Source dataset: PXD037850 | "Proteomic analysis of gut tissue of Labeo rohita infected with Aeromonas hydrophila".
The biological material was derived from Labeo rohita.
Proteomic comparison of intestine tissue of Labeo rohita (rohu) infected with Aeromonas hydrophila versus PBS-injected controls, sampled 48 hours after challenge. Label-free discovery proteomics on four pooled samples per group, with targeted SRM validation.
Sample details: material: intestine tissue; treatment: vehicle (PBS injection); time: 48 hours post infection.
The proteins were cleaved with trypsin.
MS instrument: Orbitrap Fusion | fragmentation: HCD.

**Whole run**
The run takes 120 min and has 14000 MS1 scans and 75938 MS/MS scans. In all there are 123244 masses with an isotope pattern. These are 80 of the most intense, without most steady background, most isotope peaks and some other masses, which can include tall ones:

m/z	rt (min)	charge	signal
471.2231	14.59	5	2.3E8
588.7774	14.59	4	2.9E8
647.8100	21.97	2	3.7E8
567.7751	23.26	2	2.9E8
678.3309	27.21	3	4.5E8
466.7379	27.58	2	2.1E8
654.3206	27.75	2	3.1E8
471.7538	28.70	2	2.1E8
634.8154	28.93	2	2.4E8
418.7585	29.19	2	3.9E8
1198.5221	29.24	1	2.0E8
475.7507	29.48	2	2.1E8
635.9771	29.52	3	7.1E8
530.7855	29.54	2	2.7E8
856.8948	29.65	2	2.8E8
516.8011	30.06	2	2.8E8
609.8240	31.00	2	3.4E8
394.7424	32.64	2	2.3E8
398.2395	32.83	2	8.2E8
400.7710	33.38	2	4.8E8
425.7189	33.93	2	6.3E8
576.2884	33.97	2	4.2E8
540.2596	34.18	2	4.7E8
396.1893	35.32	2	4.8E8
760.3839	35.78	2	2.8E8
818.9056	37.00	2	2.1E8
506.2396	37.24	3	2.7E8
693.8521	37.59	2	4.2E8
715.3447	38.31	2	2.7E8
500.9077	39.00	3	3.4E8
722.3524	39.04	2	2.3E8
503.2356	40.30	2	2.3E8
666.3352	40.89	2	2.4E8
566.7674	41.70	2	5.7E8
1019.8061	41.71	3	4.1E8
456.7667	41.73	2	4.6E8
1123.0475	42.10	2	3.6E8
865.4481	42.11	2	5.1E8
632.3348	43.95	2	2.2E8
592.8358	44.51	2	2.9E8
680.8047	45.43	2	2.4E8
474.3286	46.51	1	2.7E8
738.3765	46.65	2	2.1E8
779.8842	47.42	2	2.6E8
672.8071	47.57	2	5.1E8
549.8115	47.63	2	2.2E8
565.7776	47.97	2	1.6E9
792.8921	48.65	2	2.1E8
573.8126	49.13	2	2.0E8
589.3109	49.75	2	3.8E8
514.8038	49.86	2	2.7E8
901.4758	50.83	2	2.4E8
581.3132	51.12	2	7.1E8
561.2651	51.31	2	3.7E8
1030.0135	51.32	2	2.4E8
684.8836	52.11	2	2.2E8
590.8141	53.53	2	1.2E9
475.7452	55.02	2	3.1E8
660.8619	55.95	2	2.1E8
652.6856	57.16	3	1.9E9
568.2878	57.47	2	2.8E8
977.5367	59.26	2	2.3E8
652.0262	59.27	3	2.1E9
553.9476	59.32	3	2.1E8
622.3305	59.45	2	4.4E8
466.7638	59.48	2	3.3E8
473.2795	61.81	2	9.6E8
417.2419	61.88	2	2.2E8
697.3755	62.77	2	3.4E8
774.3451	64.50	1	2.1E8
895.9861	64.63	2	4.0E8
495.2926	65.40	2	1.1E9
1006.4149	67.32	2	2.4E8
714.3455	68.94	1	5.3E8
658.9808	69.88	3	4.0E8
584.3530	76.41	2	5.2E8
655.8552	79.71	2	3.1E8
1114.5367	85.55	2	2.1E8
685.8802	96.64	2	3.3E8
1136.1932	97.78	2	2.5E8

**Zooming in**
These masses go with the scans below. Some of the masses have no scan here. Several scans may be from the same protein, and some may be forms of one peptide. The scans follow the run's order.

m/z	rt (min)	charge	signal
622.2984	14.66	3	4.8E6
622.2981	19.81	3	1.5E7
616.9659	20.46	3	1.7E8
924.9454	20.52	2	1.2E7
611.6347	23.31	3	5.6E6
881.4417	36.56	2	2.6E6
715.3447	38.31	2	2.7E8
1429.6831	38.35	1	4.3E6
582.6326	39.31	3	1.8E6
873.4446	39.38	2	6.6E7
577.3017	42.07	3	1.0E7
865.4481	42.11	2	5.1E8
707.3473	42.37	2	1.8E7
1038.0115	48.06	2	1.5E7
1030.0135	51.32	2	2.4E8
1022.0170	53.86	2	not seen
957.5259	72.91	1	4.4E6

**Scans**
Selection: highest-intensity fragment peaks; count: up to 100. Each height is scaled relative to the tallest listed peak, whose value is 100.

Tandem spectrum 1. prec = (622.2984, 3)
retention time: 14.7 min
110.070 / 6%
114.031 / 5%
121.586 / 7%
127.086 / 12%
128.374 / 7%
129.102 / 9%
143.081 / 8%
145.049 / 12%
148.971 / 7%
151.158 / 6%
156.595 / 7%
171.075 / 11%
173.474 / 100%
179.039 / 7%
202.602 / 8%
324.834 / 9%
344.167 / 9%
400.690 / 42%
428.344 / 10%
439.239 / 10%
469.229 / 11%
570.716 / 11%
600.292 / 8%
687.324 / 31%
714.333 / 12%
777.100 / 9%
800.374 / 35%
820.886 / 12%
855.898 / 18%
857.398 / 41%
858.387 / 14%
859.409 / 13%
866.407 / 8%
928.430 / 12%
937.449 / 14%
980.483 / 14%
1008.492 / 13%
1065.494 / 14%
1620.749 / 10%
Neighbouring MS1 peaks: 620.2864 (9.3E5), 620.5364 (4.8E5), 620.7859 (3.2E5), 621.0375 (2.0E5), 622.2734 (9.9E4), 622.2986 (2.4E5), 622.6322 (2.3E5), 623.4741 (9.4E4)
Identified fragments:
y7: 687.324
y7^2: 344.167
y8: 800.374
y8^2: 400.690
y9: 857.398
y10: 928.430
y19^2: 855.898
b5: 439.239
b10: 866.407
b11: 937.449
b11^2: 469.229
b12: 1008.492
b13: 1065.494
y1-18: 129.102
b17-18^2: 714.333
a2: 127.086
a12: 980.483
internal AA: 143.081
internal P[Oxidation]G: 171.075
Possible identities:
1. GPAGRP[Oxidation]GEAGAAGP[Oxidation]P[Oxidation]GPSGEK, outside chance
Protein: Collagen alpha-1(I) chain (H4Q32_017025, A0ABQ8M7K3), if the peptide is right

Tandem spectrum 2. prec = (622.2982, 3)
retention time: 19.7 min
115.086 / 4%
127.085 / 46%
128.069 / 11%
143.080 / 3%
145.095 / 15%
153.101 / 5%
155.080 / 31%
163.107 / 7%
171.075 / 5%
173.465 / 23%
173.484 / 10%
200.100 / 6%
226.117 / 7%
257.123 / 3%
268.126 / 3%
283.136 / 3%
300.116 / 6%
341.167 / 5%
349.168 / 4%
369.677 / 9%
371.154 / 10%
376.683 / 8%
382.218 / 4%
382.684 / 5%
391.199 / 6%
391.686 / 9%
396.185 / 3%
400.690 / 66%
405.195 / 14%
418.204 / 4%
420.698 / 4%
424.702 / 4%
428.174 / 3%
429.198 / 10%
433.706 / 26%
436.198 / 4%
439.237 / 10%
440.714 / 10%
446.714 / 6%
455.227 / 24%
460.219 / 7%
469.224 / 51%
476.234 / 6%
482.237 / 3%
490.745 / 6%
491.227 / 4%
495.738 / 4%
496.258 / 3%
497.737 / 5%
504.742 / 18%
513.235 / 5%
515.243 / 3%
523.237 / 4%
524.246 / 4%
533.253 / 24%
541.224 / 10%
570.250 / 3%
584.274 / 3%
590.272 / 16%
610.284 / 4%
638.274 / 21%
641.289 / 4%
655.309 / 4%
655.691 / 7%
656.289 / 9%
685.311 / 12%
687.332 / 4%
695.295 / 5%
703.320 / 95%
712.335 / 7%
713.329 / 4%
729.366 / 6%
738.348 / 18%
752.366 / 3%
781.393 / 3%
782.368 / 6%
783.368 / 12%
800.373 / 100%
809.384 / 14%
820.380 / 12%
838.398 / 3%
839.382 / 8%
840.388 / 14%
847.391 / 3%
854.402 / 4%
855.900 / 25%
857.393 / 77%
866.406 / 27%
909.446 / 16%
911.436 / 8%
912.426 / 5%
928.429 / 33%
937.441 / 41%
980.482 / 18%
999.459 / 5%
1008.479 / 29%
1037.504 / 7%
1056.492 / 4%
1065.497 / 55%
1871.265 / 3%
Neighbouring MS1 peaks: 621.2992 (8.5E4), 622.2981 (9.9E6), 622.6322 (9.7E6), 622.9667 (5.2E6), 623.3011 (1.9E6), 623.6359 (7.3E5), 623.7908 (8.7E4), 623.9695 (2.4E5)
Identified fragments: no assignments
Possible identities: none found

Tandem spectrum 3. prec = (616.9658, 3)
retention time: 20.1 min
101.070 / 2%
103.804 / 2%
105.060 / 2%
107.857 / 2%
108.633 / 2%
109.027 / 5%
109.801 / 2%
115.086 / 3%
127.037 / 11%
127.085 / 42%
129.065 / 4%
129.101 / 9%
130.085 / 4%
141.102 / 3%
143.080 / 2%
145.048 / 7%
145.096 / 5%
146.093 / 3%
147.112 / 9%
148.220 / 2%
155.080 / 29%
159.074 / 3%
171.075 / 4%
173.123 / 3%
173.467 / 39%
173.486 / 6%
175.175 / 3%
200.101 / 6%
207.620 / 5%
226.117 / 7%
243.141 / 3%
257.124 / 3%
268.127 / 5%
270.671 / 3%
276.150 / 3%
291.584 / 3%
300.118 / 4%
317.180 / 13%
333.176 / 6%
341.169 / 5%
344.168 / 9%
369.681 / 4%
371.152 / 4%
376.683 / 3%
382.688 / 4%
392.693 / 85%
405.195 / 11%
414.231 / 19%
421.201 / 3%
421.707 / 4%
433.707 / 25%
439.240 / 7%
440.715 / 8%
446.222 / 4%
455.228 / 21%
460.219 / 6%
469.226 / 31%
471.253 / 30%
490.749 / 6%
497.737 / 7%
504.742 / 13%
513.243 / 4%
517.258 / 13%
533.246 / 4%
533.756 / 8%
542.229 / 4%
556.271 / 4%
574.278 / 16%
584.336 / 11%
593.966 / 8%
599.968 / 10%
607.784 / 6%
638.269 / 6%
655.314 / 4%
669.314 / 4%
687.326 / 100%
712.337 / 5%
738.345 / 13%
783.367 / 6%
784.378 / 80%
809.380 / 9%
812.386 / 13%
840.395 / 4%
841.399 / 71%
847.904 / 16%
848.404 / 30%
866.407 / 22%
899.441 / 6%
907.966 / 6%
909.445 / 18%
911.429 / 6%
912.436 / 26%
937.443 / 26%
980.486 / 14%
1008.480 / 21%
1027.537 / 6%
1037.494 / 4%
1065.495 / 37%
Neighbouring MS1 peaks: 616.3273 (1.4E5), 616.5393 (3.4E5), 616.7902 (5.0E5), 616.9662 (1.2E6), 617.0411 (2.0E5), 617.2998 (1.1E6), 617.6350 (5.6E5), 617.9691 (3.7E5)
Identified fragments:
y1: 147.112
y2: 276.150
y3: 333.176
y5: 517.258
y6: 574.278
y7: 687.326
y7^2: 344.168
y8: 784.378
y8^2: 392.693
y9: 841.399
y9^2: 421.201
y10: 912.436
y13^2: 556.271
y18^2: 812.386
y19^2: 847.904
b2: 155.080
b3: 226.117
b5: 439.240
b8: 738.345
b8^2: 369.681
b9: 809.380
b9^2: 405.195
b10: 866.407
b10^2: 433.707
b11: 937.443
b11^2: 469.226
b12: 1008.480
b12^2: 504.742
b13: 1065.495
y1-18: 129.101
y1-17: 130.085
y7-18: 669.314
b10-18: 848.404
b11-18^2: 460.219
a2: 127.085
a11: 909.445
a12: 980.486
internal AG-28: 101.070
internal AA-28: 115.086
internal AG: 129.065
internal AA: 143.080
internal P[Oxidation]G: 171.075
internal AGA: 200.101
internal GAAG: 257.124
internal GPP[Oxidation]: 268.127
internal P[Oxidation]GE: 300.118
internal P[Oxidation]GEA: 371.152
Possible identities:
1. GPAGRP[Oxidation]GEAGAAGPP[Oxidation]GPSGEK, favoured
Protein: Collagen alpha-1(I) chain (H4Q32_017025, A0ABQ8M7K3), if the peptide is right

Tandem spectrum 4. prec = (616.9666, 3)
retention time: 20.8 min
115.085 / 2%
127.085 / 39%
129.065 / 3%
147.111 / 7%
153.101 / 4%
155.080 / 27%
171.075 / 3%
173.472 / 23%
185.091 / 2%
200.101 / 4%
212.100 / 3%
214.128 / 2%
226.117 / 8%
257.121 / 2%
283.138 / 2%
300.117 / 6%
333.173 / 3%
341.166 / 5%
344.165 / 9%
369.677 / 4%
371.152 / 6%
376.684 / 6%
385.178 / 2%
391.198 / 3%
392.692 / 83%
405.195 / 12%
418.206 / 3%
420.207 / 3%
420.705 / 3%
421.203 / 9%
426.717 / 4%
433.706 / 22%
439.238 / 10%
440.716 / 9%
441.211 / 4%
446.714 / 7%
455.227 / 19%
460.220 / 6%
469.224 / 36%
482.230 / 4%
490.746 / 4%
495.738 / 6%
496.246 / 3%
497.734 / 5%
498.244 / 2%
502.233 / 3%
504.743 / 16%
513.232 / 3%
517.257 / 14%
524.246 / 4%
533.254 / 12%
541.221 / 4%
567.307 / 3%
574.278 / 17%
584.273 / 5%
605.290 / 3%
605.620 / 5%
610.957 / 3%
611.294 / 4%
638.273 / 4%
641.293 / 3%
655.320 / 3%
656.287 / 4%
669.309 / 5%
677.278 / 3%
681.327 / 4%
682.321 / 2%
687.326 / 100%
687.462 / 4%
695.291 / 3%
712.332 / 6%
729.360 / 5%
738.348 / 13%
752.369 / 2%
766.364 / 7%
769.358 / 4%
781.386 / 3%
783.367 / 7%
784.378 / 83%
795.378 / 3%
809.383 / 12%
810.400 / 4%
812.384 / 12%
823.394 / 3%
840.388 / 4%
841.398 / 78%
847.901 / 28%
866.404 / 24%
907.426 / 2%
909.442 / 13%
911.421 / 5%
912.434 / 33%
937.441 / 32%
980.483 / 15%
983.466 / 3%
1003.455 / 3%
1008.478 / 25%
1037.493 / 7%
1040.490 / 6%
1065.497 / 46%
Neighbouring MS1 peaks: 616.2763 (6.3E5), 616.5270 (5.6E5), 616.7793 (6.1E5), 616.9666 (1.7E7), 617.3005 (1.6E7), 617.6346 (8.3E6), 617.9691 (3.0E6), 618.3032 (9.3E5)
Identified fragments:
y1: 147.111
y3: 333.173
y4: 420.207
y5: 517.257
y6: 574.278
y7: 687.326
y7^2: 344.165
y8: 784.378
y8^2: 392.692
y9: 841.398
y9^2: 421.203
y10: 912.434
y11: 983.466
y12: 1040.490
y18^2: 812.384
y19^2: 847.901
b2: 155.080
b3: 226.117
b4: 283.138
b5: 439.238
b8: 738.348
b8^2: 369.677
b9: 809.383
b9^2: 405.195
b10: 866.404
b10^2: 433.706
b11: 937.441
b11^2: 469.224
b12: 1008.478
b12^2: 504.743
b13: 1065.497
b13^2: 533.254
y7-18: 669.309
y8-18: 766.364
y9-18: 823.394
b11-18^2: 460.220
b12-18^2: 495.738
b13-18^2: 524.246
a2: 127.085
a9: 781.386
a11: 909.442
a12: 980.483
p-18^3: 610.957
internal AG: 129.065
internal P[Oxidation]G: 171.075
internal PS: 185.091
internal AGA: 200.101
internal GR: 214.128
internal GAAG: 257.121
internal P[Oxidation]GE: 300.117
internal P[Oxidation]GEA: 371.152
internal P[Oxidation]GPSGE: 541.221
p-18^3 iso1: 611.294
Possible identities:
1. GPAGRP[Oxidation]GEAGAAGPP[Oxidation]GPSGEK, favoured
Protein: Collagen alpha-1(I) chain (H4Q32_017025, A0ABQ8M7K3), if the peptide is right

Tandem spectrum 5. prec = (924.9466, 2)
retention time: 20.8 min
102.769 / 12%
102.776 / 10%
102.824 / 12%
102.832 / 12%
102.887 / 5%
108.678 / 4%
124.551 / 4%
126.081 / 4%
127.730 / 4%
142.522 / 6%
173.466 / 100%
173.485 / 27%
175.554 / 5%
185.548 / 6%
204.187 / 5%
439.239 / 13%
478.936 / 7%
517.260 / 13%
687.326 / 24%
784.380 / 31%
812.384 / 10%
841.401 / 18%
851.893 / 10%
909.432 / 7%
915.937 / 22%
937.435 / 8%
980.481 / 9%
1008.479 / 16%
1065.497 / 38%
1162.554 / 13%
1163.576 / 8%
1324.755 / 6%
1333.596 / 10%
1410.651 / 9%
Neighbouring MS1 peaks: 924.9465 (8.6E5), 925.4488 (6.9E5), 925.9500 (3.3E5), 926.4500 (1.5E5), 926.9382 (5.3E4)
Identified fragments:
y5: 517.260
y7: 687.326
y8: 784.380
y9: 841.401
y16: 1410.651
y18^2: 812.384
b5: 439.239
b11: 937.435
b12: 1008.479
b13: 1065.497
b14: 1162.554
b20^2: 851.893
a12: 980.481
p-18^2: 915.937
Possible identities:
1. GPAGRP[Oxidation]GEAGAAGPP[Oxidation]GPSGEK, outside chance
Protein: Collagen alpha-1(I) chain (H4Q32_017025, A0ABQ8M7K3), if the peptide is right

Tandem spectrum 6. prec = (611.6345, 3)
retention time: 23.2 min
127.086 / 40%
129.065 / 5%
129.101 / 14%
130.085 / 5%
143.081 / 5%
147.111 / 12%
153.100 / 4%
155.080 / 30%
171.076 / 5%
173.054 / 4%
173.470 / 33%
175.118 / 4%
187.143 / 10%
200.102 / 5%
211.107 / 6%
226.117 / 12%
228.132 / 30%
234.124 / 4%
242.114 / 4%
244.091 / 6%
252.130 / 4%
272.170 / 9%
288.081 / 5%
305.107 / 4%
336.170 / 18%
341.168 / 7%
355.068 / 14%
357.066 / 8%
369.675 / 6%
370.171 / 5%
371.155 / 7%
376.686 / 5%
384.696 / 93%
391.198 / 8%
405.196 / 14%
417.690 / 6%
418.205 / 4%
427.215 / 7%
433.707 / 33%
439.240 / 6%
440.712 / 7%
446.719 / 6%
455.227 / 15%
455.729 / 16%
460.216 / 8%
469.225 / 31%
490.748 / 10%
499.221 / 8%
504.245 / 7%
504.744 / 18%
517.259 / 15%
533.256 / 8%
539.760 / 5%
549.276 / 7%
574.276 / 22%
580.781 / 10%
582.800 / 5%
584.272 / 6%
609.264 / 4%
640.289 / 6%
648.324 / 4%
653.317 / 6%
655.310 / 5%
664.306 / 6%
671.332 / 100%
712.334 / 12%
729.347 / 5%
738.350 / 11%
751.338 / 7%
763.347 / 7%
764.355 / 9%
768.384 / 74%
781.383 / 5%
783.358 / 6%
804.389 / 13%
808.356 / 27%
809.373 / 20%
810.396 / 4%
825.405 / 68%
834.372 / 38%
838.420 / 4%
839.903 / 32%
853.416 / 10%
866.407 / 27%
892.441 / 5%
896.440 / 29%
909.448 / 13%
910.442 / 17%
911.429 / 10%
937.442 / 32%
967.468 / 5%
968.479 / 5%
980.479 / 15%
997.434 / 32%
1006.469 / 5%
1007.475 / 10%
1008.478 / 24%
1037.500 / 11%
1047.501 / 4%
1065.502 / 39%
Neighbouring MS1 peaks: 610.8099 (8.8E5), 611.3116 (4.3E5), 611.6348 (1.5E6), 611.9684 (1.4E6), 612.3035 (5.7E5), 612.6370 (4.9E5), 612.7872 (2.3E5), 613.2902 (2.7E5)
Identified fragments:
y1: 147.111
y5: 517.259
y6: 574.276
y7: 671.332
y7^2: 336.170
y8: 768.384
y8^2: 384.696
y9: 825.405
y10: 896.440
y18^2: 804.389
y19^2: 839.903
b2: 155.080
b3: 226.117
b5: 439.240
b8: 738.350
b8^2: 369.675
b9^2: 405.196
b10: 866.407
b10^2: 433.707
b11: 937.442
b11^2: 469.225
b12: 1008.478
b12^2: 504.744
b13: 1065.502
b13^2: 533.256
y1-18: 129.101
y1-17: 130.085
y7-18: 653.317
y12-17: 1007.475
y12-17^2: 504.245
y13-17^2: 539.760
b11-18^2: 460.216
b13-18: 1047.501
a2: 127.086
a11: 909.448
a12: 980.479
a13: 1037.500
internal AG: 129.065
internal AA: 143.081
internal P[Oxidation]G: 171.076
internal AGA: 200.102
internal GPS: 242.114
internal GPP: 252.130
internal P[Oxidation]GEA: 371.155
Possible identities:
1. GPAGRP[Oxidation]GEAGAAGPPGPSGEK, favoured
Protein: Collagen alpha-1(I) chain (H4Q32_017025, A0ABQ8M7K3), if the peptide is right

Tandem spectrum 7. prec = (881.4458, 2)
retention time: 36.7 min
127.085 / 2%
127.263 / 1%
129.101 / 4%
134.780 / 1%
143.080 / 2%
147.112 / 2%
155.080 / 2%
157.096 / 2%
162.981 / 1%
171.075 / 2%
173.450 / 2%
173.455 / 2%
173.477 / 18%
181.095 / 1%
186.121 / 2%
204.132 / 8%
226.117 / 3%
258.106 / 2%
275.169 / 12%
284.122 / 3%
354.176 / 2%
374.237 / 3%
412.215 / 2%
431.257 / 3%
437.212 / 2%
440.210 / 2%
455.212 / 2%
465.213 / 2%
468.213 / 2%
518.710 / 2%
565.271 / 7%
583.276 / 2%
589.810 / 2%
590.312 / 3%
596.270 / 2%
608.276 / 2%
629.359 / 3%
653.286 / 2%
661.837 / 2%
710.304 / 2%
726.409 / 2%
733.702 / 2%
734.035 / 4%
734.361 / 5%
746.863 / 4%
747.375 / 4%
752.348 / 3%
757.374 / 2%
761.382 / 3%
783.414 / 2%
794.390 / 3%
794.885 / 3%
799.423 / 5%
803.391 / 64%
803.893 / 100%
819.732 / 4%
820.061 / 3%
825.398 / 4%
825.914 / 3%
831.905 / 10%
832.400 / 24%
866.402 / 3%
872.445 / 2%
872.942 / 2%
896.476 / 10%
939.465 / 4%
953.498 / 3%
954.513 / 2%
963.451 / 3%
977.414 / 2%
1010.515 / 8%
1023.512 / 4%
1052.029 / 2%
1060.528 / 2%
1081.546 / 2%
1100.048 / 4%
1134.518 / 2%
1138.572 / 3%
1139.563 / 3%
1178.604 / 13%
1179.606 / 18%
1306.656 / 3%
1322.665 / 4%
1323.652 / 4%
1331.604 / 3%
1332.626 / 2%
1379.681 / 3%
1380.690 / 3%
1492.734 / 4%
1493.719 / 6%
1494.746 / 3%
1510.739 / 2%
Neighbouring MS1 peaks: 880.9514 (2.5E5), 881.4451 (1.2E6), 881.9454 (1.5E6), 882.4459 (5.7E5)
Identified fragments:
y1: 147.112
y2: 204.132
y3: 275.169
y4: 374.237
y5: 431.257
y7: 629.359
y9: 799.423
y10: 896.476
y11: 953.498
y12: 1010.515
y13: 1081.546
y14: 1138.572
y16: 1322.665
y16^2: 661.837
y17: 1379.681
y18: 1492.734
y18^2: 746.863
y19^2: 803.391
y20^2: 831.905
b2: 157.096
b5: 440.210
b9: 752.348
b11: 866.402
b12: 963.451
b16: 1331.604
y2-18: 186.121
y19-18^2: 794.390
y19-17^2: 794.885
a2: 129.101
a5: 412.215
p-18^2: 872.445
internal GP[Oxidation]P[Oxidation]: 284.122
y19^2 iso1: 803.893
p-18^2 iso1: 872.942
y17 iso1: 1380.690
Possible identities:
1. VGP[Oxidation]P[Oxidation]GPSGAGGPP[Oxidation]GPTGVAGK, favoured
Protein: Collagen alpha-1(I) chain (H4Q32_017025, A0ABQ8M7K3), if the peptide is right

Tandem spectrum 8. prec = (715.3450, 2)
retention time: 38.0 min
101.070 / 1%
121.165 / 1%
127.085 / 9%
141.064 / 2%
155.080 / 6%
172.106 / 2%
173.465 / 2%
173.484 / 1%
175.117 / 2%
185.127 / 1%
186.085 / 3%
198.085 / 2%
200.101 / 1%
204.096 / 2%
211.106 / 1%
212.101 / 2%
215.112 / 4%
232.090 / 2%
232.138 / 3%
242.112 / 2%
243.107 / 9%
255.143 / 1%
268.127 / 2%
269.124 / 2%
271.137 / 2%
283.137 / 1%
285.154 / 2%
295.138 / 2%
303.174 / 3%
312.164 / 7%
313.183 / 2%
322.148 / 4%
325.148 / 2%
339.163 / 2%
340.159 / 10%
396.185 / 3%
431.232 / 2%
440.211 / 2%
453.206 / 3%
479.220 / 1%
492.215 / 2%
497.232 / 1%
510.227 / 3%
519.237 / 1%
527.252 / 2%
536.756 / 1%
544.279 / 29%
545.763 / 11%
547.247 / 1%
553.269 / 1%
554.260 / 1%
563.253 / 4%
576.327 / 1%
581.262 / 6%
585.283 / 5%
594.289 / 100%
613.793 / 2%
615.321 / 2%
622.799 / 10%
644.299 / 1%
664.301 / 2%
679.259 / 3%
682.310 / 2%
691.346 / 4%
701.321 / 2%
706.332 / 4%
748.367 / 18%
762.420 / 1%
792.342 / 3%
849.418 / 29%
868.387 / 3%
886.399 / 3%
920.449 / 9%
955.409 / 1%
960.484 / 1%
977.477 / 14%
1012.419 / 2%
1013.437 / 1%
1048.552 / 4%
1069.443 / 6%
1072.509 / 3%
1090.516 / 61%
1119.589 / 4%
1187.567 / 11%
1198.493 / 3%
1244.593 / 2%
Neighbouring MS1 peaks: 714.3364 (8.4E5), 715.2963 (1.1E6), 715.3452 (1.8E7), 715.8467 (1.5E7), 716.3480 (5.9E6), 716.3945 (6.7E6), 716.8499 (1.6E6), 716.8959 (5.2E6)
Identified fragments:
y1: 175.117
y2: 232.138
y3: 303.174
y5: 431.232
y6: 544.279
y7: 691.346
y8: 748.367
y9: 849.418
y10: 920.449
y11: 977.477
y12: 1090.516
y12^2: 545.763
y13: 1187.567
y13^2: 594.289
y14: 1244.593
y14^2: 622.799
b3: 186.085
b4: 243.107
b5: 340.159
b6: 453.206
b7: 510.227
b8: 581.262
b9: 682.310
b11: 886.399
y2-17: 215.112
y6-17: 527.252
y12-18: 1072.509
y12-18^2: 536.756
y13-18^2: 585.283
y14-18^2: 613.793
b5-18: 322.148
b7-18: 492.215
b8-18: 563.253
b9-18: 664.301
b11-18: 868.387
a5: 312.164
a8: 553.269
p-18^2: 706.332
internal GP-28: 127.085
internal GP: 155.080
internal GAA: 200.101
internal PP[Oxidation]: 211.106
internal P[Oxidation]GA: 242.112
internal GPP[Oxidation]: 268.127
internal GAGP: 283.137
internal GPP[Oxidation]G: 325.148
internal AGPP[Oxidation]: 339.163
internal PP[Oxidation]GAT: 440.211
internal PP[Oxidation]GATG: 497.232
internal P[Oxidation]GATGF: 547.247
Possible identities:
1. GGAGPP[Oxidation]GATGFP[Oxidation]GAAGR, probable
Protein: Collagen alpha-1(I) chain (H4Q32_017025, A0ABQ8M7K3)

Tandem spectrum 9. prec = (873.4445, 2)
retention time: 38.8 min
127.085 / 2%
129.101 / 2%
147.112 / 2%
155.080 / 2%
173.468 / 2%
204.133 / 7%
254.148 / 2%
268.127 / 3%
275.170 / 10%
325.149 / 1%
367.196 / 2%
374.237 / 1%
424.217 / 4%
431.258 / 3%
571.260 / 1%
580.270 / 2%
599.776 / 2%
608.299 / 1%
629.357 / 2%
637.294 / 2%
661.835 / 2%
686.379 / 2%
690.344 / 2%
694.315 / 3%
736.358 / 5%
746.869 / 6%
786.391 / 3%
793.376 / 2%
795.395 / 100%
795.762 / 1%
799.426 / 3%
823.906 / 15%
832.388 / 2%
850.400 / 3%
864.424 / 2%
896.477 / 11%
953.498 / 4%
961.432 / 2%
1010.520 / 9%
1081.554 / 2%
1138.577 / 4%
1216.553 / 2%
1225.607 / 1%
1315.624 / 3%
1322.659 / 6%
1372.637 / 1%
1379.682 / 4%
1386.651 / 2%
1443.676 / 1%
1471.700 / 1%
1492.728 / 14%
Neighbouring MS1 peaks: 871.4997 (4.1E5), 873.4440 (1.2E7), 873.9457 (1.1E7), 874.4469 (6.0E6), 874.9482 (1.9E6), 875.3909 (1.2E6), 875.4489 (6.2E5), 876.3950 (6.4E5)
Identified fragments:
y1: 147.112
y2: 204.133
y3: 275.170
y4: 374.237
y5: 431.258
y7: 629.357
y8: 686.379
y9: 799.426
y10: 896.477
y11: 953.498
y12: 1010.520
y13: 1081.554
y14: 1138.577
y15: 1225.607
y16: 1322.659
y16^2: 661.835
y17: 1379.682
y17^2: 690.344
y18: 1492.728
y18^2: 746.869
y19^2: 795.395
y20^2: 823.906
b3: 254.148
b4: 367.196
b5: 424.217
b7: 608.299
b9: 736.358
b10: 793.376
b11: 850.400
b16: 1315.624
b17: 1372.637
b18: 1471.700
y19-18^2: 786.391
b11-18: 832.388
a2: 129.101
internal GP-28: 127.085
internal GP: 155.080
internal GPP[Oxidation]: 268.127
internal GPP[Oxidation]G: 325.149
Possible identities:
1. VGPP[Oxidation]GPSGAGGPP[Oxidation]GPTGVAGK, probable
Protein: Collagen alpha-1(I) chain (H4Q32_017025, A0ABQ8M7K3)

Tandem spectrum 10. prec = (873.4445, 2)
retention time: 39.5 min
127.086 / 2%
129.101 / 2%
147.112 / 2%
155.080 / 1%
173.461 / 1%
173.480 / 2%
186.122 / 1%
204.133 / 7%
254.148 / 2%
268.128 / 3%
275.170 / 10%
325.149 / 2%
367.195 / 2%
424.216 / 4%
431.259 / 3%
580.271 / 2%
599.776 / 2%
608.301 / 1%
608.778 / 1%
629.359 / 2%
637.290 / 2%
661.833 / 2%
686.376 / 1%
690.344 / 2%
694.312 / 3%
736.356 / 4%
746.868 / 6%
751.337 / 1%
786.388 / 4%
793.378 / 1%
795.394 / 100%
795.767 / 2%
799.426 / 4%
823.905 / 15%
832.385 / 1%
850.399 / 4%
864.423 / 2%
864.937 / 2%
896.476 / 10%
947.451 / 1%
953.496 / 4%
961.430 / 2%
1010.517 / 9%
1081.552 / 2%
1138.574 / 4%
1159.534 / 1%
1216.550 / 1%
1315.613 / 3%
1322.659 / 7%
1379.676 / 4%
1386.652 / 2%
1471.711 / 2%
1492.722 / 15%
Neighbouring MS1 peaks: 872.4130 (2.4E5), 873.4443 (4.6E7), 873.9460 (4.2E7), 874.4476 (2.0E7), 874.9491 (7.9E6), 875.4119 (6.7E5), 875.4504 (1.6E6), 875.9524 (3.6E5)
The same precursor as scan 9. Shared peaks include that scan's y16, y16^2, y17, y17^2, y18, y18^2, y19^2 and y20^2.
Identified fragments:
y1: 147.112
y2: 204.133
y3: 275.170
y5: 431.259
y7: 629.359
y8: 686.376
y9: 799.426
y10: 896.476
y11: 953.496
y12: 1010.517
y13: 1081.552
y14: 1138.574
y16: 1322.659
y16^2: 661.833
y17: 1379.676
y17^2: 690.344
y18: 1492.722
y18^2: 746.868
y19^2: 795.394
y20^2: 823.905
b3: 254.148
b4: 367.195
b5: 424.216
b7: 608.301
b9: 736.356
b10: 793.378
b11: 850.399
b12: 947.451
b16: 1315.613
b18: 1471.711
y2-18: 186.122
y19-18^2: 786.388
b11-18: 832.385
a2: 129.101
internal GP-28: 127.086
internal GP: 155.080
internal GPP[Oxidation]: 268.128
internal GPP[Oxidation]G: 325.149
Possible identities:
1. VGPP[Oxidation]GPSGAGGPP[Oxidation]GPTGVAGK, probable
Protein: Collagen alpha-1(I) chain (H4Q32_017025, A0ABQ8M7K3)

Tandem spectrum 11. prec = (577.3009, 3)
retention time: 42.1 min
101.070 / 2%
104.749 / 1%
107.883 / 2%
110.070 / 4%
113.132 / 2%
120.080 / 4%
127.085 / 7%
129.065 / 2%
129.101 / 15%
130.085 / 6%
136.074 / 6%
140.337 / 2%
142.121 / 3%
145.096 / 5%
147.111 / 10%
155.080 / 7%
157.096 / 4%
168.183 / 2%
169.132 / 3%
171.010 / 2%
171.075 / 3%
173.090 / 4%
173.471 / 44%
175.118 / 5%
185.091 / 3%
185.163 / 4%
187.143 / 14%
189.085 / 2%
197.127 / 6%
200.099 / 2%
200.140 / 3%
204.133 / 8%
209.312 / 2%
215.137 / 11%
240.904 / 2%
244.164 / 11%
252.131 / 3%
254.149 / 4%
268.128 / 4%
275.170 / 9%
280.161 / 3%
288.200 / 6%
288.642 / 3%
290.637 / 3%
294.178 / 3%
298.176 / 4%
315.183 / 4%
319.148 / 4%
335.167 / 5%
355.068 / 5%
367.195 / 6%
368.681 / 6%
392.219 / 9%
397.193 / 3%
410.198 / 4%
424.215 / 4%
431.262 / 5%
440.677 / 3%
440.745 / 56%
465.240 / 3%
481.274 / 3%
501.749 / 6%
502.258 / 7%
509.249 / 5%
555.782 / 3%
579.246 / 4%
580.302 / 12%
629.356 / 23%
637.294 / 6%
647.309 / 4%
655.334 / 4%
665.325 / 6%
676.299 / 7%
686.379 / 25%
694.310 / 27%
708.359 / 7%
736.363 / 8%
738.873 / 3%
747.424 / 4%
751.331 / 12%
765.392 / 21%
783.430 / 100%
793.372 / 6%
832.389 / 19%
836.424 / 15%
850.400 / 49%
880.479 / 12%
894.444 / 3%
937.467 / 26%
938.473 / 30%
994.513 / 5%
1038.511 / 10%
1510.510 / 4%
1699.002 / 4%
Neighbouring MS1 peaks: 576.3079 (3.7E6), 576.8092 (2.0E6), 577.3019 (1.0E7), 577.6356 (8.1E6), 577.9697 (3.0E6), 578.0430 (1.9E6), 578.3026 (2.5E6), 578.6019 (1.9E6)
Against scan 9, this peptide measures about 15.99 Da lighter. Shared peaks include scan 9's b10, b11, y1, y2, y3, y5, y7 and y8. Moved by the same mass, divided by the ion's charge: scan 9's y9 to 783.430, y10 to 880.479, y12 to 994.513, y18^2 to 738.873.
Identified fragments:
y1: 147.111
y2: 204.133
y3: 275.170
y5: 431.262
y7: 629.356
y7^2: 315.183
y8: 686.379
y9: 783.430
y9^2: 392.219
y10: 880.479
y10^2: 440.745
y12: 994.513
y18^2: 738.873
b2: 157.096
b3: 254.149
b4: 367.195
b5: 424.215
b8: 665.325
b9: 736.363
b10: 793.372
b11: 850.400
y1-17: 130.085
b8-18: 647.309
b11-18: 832.389
a2: 129.101
a9: 708.359
internal GA-28: 101.070
internal GP-28: 127.085
internal GA: 129.065
internal GP: 155.080
internal P[Oxidation]G: 171.075
internal PS: 185.091
internal GPP: 252.131
internal GPP[Oxidation]: 268.128
internal PGPTG: 410.198
Possible identities:
1. VGPP[Oxidation]GPSGAGGPPGPTGVAGK, probable
Protein: Collagen alpha-1(I) chain (H4Q32_017025, A0ABQ8M7K3)

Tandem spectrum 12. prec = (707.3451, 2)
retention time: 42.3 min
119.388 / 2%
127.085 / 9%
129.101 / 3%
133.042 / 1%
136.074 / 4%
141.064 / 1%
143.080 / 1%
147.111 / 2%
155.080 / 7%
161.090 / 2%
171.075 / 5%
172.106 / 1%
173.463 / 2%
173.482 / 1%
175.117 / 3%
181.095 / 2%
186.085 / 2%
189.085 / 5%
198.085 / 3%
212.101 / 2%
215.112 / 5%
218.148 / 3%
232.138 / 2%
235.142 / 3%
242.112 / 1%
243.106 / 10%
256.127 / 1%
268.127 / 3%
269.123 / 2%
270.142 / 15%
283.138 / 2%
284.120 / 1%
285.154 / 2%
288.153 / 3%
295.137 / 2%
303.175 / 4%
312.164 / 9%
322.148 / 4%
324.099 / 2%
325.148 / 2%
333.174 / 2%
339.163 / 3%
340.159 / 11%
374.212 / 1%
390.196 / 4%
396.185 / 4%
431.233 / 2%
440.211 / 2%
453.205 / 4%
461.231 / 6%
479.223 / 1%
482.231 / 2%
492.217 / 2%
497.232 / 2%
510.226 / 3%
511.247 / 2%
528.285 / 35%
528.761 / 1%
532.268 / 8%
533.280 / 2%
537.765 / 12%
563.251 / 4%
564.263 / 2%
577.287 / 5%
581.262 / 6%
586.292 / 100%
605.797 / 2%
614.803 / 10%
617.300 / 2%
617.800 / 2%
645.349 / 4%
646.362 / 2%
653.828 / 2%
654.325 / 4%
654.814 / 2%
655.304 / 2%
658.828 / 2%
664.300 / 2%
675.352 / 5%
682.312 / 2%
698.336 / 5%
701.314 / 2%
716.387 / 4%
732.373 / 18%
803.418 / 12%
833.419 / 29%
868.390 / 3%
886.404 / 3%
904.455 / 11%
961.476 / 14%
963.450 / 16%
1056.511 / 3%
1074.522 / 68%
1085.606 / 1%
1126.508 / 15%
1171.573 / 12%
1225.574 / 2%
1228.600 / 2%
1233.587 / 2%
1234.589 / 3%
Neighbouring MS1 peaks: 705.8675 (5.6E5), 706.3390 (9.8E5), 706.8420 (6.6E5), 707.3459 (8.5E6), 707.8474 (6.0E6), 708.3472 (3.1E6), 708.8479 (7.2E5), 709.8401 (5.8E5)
Against scan 8, this peptide measures about 16.00 Da lighter. Recurring here: scan 8's b7, b8, b9, b11, y1, y2, y3 and y5. Moved by the same mass: scan 8's y6 to 528.285, y7 to 675.352, y8 to 732.373, y9 to 833.419, y10 to 904.455.
Identified fragments:
y1: 175.117
y2: 232.138
y3: 303.175
y4: 374.212
y5: 431.233
y6: 528.285
y7: 675.352
y8: 732.373
y9: 833.419
y10: 904.455
y11: 961.476
y12: 1074.522
y12^2: 537.765
y13: 1171.573
y13^2: 586.292
y14: 1228.600
y14^2: 614.803
b3: 186.085
b4: 243.106
b5: 340.159
b6: 453.205
b7: 510.226
b8: 581.262
b9: 682.312
b11: 886.404
y2-17: 215.112
y12-18: 1056.511
y12-18^2: 528.761
y13-18^2: 577.287
y14-18^2: 605.797
b5-18: 322.148
b7-18: 492.217
b8-18: 563.251
b9-18: 664.300
b11-18: 868.390
a5: 312.164
a7: 482.231
p-18^2: 698.336
internal GP-28: 127.085
internal AA: 143.080
internal GP: 155.080
internal P[Oxidation]G: 171.075
internal P[Oxidation]GA: 242.112
internal GPP[Oxidation]: 268.127
internal GAGP: 283.138
internal GPP[Oxidation]G: 325.148
internal AGPP[Oxidation]: 339.163
internal PP[Oxidation]GAT: 440.211
internal PP[Oxidation]GATG: 497.232
Possible identities:
1. GGAGPP[Oxidation]GATGFPGAAGR, probable
Protein: Collagen alpha-1(I) chain (H4Q32_017025, A0ABQ8M7K3)

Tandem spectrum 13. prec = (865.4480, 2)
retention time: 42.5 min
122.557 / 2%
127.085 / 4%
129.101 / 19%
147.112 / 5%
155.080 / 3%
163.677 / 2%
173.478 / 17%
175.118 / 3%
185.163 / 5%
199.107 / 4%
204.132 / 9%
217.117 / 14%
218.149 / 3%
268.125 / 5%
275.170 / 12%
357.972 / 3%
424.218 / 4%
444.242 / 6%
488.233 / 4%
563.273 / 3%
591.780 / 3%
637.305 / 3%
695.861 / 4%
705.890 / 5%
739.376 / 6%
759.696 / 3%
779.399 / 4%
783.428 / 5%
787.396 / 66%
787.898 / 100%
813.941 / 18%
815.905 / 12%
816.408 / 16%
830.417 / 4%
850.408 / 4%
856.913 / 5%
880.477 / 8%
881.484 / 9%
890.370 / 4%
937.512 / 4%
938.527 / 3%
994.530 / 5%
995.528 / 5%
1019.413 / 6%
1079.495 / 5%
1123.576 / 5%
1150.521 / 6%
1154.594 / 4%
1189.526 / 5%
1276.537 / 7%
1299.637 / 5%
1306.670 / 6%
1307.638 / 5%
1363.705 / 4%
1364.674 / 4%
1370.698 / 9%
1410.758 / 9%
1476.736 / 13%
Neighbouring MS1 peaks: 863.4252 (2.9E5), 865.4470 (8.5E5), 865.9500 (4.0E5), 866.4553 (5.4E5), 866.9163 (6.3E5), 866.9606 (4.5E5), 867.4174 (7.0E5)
Same neutral mass as scan 11, at another charge and at about the same time. Recurring here: scan 11's b5, b11, y1, y2, y3, y9, y10 and y12.
Identified fragments:
y1: 147.112
y2: 204.132
y3: 275.170
y9: 783.428
y10: 880.477
y11: 937.512
y12: 994.530
y16: 1306.670
y17: 1363.705
y18: 1476.736
y19^2: 787.396
y20^2: 815.905
b5: 424.218
b11: 850.408
b16: 1299.637
a2: 129.101
p-17^2: 856.913
internal GPP[Oxidation]: 268.125
y19^2 iso1: 787.898
y20^2 iso1: 816.408
y10 iso1: 881.484
y12 iso1: 995.528
Possible identities:
1. VGPP[Oxidation]GPSGAGGPPGPTGVAGK, probable
Protein: Collagen alpha-1(I) chain (H4Q32_017025, A0ABQ8M7K3)

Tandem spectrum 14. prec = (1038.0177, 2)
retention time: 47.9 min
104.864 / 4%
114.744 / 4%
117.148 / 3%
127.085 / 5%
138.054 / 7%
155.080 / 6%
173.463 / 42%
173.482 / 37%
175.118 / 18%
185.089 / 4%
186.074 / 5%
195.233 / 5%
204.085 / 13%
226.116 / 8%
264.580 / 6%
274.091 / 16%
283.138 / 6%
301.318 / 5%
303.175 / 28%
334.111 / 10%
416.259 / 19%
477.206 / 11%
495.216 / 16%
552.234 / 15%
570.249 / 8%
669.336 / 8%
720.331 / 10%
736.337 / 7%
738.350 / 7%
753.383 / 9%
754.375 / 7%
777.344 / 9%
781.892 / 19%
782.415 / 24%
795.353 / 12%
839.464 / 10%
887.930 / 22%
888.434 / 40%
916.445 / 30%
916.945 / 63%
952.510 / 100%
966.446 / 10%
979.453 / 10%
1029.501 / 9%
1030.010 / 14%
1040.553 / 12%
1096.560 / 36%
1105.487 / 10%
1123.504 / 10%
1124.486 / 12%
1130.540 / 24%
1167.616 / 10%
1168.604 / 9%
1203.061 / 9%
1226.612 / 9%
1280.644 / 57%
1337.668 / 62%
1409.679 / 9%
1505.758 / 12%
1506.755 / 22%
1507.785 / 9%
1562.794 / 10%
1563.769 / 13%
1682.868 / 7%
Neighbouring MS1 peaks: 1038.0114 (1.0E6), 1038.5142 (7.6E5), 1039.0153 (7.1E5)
Identified fragments:
y1: 175.118
y3: 303.175
y4: 416.259
y9: 839.464
y10: 952.510
y12: 1096.560
y13: 1167.616
y14: 1280.644
y15: 1337.668
y15^2: 669.336
y17: 1505.758
y17^2: 753.383
y18: 1562.794
y18^2: 781.892
y20^2: 887.930
y21^2: 916.445
b7: 570.249
b10: 795.353
b12: 979.453
b14: 1123.504
b3-18: 226.116
b4-18: 283.138
b6-18: 495.216
b7-18: 552.234
b9-18: 720.331
b10-18: 777.344
b14-18: 1105.487
p-17^2: 1029.501
internal GP-28: 127.085
internal GP: 155.080
internal P[Oxidation]A: 185.089
y20^2 iso1: 888.434
y21^2 iso1: 916.945
p-17^2 iso1: 1030.010
y17 iso1: 1506.755
Possible identities:
1. GSVGPDGPAGP[Oxidation]AGSP[Oxidation]GPP[Oxidation]GVIGAR, outside chance
Protein: Collagen alpha-1(I) chain (H4Q32_017025, A0ABQ8M7K3), if the peptide is right

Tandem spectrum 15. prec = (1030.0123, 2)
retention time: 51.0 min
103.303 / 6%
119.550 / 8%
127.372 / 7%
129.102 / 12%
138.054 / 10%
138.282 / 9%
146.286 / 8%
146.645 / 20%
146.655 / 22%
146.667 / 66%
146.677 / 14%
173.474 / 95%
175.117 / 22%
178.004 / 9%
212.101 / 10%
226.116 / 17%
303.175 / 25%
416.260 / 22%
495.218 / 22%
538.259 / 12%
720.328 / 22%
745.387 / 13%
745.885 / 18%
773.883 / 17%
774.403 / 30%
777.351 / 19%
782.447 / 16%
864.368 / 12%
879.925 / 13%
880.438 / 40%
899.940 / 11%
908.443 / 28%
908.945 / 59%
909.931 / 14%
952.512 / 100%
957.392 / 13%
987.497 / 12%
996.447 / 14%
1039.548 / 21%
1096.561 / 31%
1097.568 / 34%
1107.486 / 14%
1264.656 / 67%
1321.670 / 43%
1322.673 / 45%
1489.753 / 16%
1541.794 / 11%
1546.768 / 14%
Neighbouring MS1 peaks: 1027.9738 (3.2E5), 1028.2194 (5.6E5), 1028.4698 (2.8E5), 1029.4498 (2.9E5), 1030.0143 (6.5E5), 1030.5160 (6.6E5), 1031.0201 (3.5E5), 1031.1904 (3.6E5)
Identified fragments:
y1: 175.117
y3: 303.175
y4: 416.260
y8: 782.447
y10: 952.512
y11: 1039.548
y12: 1096.561
y14: 1264.656
y15: 1321.670
y17: 1489.753
y17^2: 745.387
y18: 1546.768
y18^2: 773.883
y20^2: 879.925
y21^2: 908.443
b14: 1107.486
y21-17^2: 899.940
b3-18: 226.116
b6-18: 495.218
b9-18: 720.328
b10-18: 777.351
y17^2 iso1: 745.885
y21^2 iso1: 908.945
y12 iso1: 1097.568
y15 iso1: 1322.673
Possible identities:
1. GSVGPDGPAGPAGSP[Oxidation]GPP[Oxidation]GVIGAR, favoured
Protein: Collagen alpha-1(I) chain (H4Q32_017025, A0ABQ8M7K3), if the peptide is right

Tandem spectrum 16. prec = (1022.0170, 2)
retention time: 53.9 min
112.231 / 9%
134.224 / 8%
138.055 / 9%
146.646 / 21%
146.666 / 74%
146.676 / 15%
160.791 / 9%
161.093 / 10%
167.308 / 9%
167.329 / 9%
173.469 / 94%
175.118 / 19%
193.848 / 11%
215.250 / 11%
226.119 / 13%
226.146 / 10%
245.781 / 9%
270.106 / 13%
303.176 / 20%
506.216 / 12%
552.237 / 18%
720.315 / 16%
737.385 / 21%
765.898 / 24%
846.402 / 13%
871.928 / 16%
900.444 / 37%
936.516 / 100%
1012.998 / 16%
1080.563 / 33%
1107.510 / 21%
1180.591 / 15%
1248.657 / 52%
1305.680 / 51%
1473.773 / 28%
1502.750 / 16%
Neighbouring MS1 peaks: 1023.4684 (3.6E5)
Identified fragments:
y1: 175.118
y3: 303.176
y10: 936.516
y12: 1080.563
y14: 1248.657
y15: 1305.680
y17: 1473.773
y17^2: 737.385
y18^2: 765.898
y20^2: 871.928
y21^2: 900.444
b14: 1107.510
b3-18: 226.119
b7-18: 552.237
b9-18: 720.315
p-18^2: 1012.998
internal GPD: 270.106
Possible identities:
1. GSVGPDGPAGPAGSP[Oxidation]GPPGVIGAR, outside chance
2. GSVGPDGPAGPAGSPGPP[Oxidation]GVIGAR, outside chance
Too few site-determining ions to place the modification firmly.
Protein: Collagen alpha-1(I) chain (H4Q32_017025, A0ABQ8M7K3), if the peptide is right

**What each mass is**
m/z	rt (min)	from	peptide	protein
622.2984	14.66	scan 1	GPAGRP[Oxidation]GEAGAAGP[Oxidation]P[Oxidation]GPSGEK (only a guess)	Collagen alpha-1(I) chain (A0ABQ8M7K3), if the peptide is right
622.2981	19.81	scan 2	unassigned	-
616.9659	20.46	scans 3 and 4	GPAGRP[Oxidation]GEAGAAGPP[Oxidation]GPSGEK (uncertain)	Collagen alpha-1(I) chain (A0ABQ8M7K3), if the peptide is right
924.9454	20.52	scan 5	GPAGRP[Oxidation]GEAGAAGPP[Oxidation]GPSGEK (only a guess)	Collagen alpha-1(I) chain (A0ABQ8M7K3), if the peptide is right
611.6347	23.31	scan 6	GPAGRP[Oxidation]GEAGAAGPPGPSGEK (uncertain)	Collagen alpha-1(I) chain (A0ABQ8M7K3), if the peptide is right
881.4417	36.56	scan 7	VGP[Oxidation]P[Oxidation]GPSGAGGPP[Oxidation]GPTGVAGK (uncertain)	Collagen alpha-1(I) chain (A0ABQ8M7K3), if the peptide is right
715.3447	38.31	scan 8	GGAGPP[Oxidation]GATGFP[Oxidation]GAAGR	Collagen alpha-1(I) chain (A0ABQ8M7K3)
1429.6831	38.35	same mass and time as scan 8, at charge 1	GGAGPP[Oxidation]GATGFP[Oxidation]GAAGR	Collagen alpha-1(I) chain (A0ABQ8M7K3)
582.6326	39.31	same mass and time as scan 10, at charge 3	VGPP[Oxidation]GPSGAGGPP[Oxidation]GPTGVAGK	Collagen alpha-1(I) chain (A0ABQ8M7K3)
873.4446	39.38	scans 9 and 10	VGPP[Oxidation]GPSGAGGPP[Oxidation]GPTGVAGK	Collagen alpha-1(I) chain (A0ABQ8M7K3)
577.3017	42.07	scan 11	VGPP[Oxidation]GPSGAGGPPGPTGVAGK	Collagen alpha-1(I) chain (A0ABQ8M7K3)
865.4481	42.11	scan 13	VGPP[Oxidation]GPSGAGGPPGPTGVAGK	Collagen alpha-1(I) chain (A0ABQ8M7K3)
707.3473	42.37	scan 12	GGAGPP[Oxidation]GATGFPGAAGR	Collagen alpha-1(I) chain (A0ABQ8M7K3)
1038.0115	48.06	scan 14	GSVGPDGPAGP[Oxidation]AGSP[Oxidation]GPP[Oxidation]GVIGAR (only a guess)	Collagen alpha-1(I) chain (A0ABQ8M7K3), if the peptide is right
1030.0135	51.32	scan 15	GSVGPDGPAGPAGSP[Oxidation]GPP[Oxidation]GVIGAR (uncertain)	Collagen alpha-1(I) chain (A0ABQ8M7K3), if the peptide is right
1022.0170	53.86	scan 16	GSVGPDGPAGPAGSP[Oxidation]GPPGVIGAR (only a guess)	Collagen alpha-1(I) chain (A0ABQ8M7K3), if the peptide is right
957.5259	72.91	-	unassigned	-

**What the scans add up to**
- Scans 8, 9, 10, 11, 12 and 13: 2 peptides of Collagen alpha-1(I) chain (H4Q32_017025, A0ABQ8M7K3). These scans cover residues 847-884 of its 1468 residues. Scans 1, 3, 4, 5, 6, 7, 14, 15 and 16 may belong here too.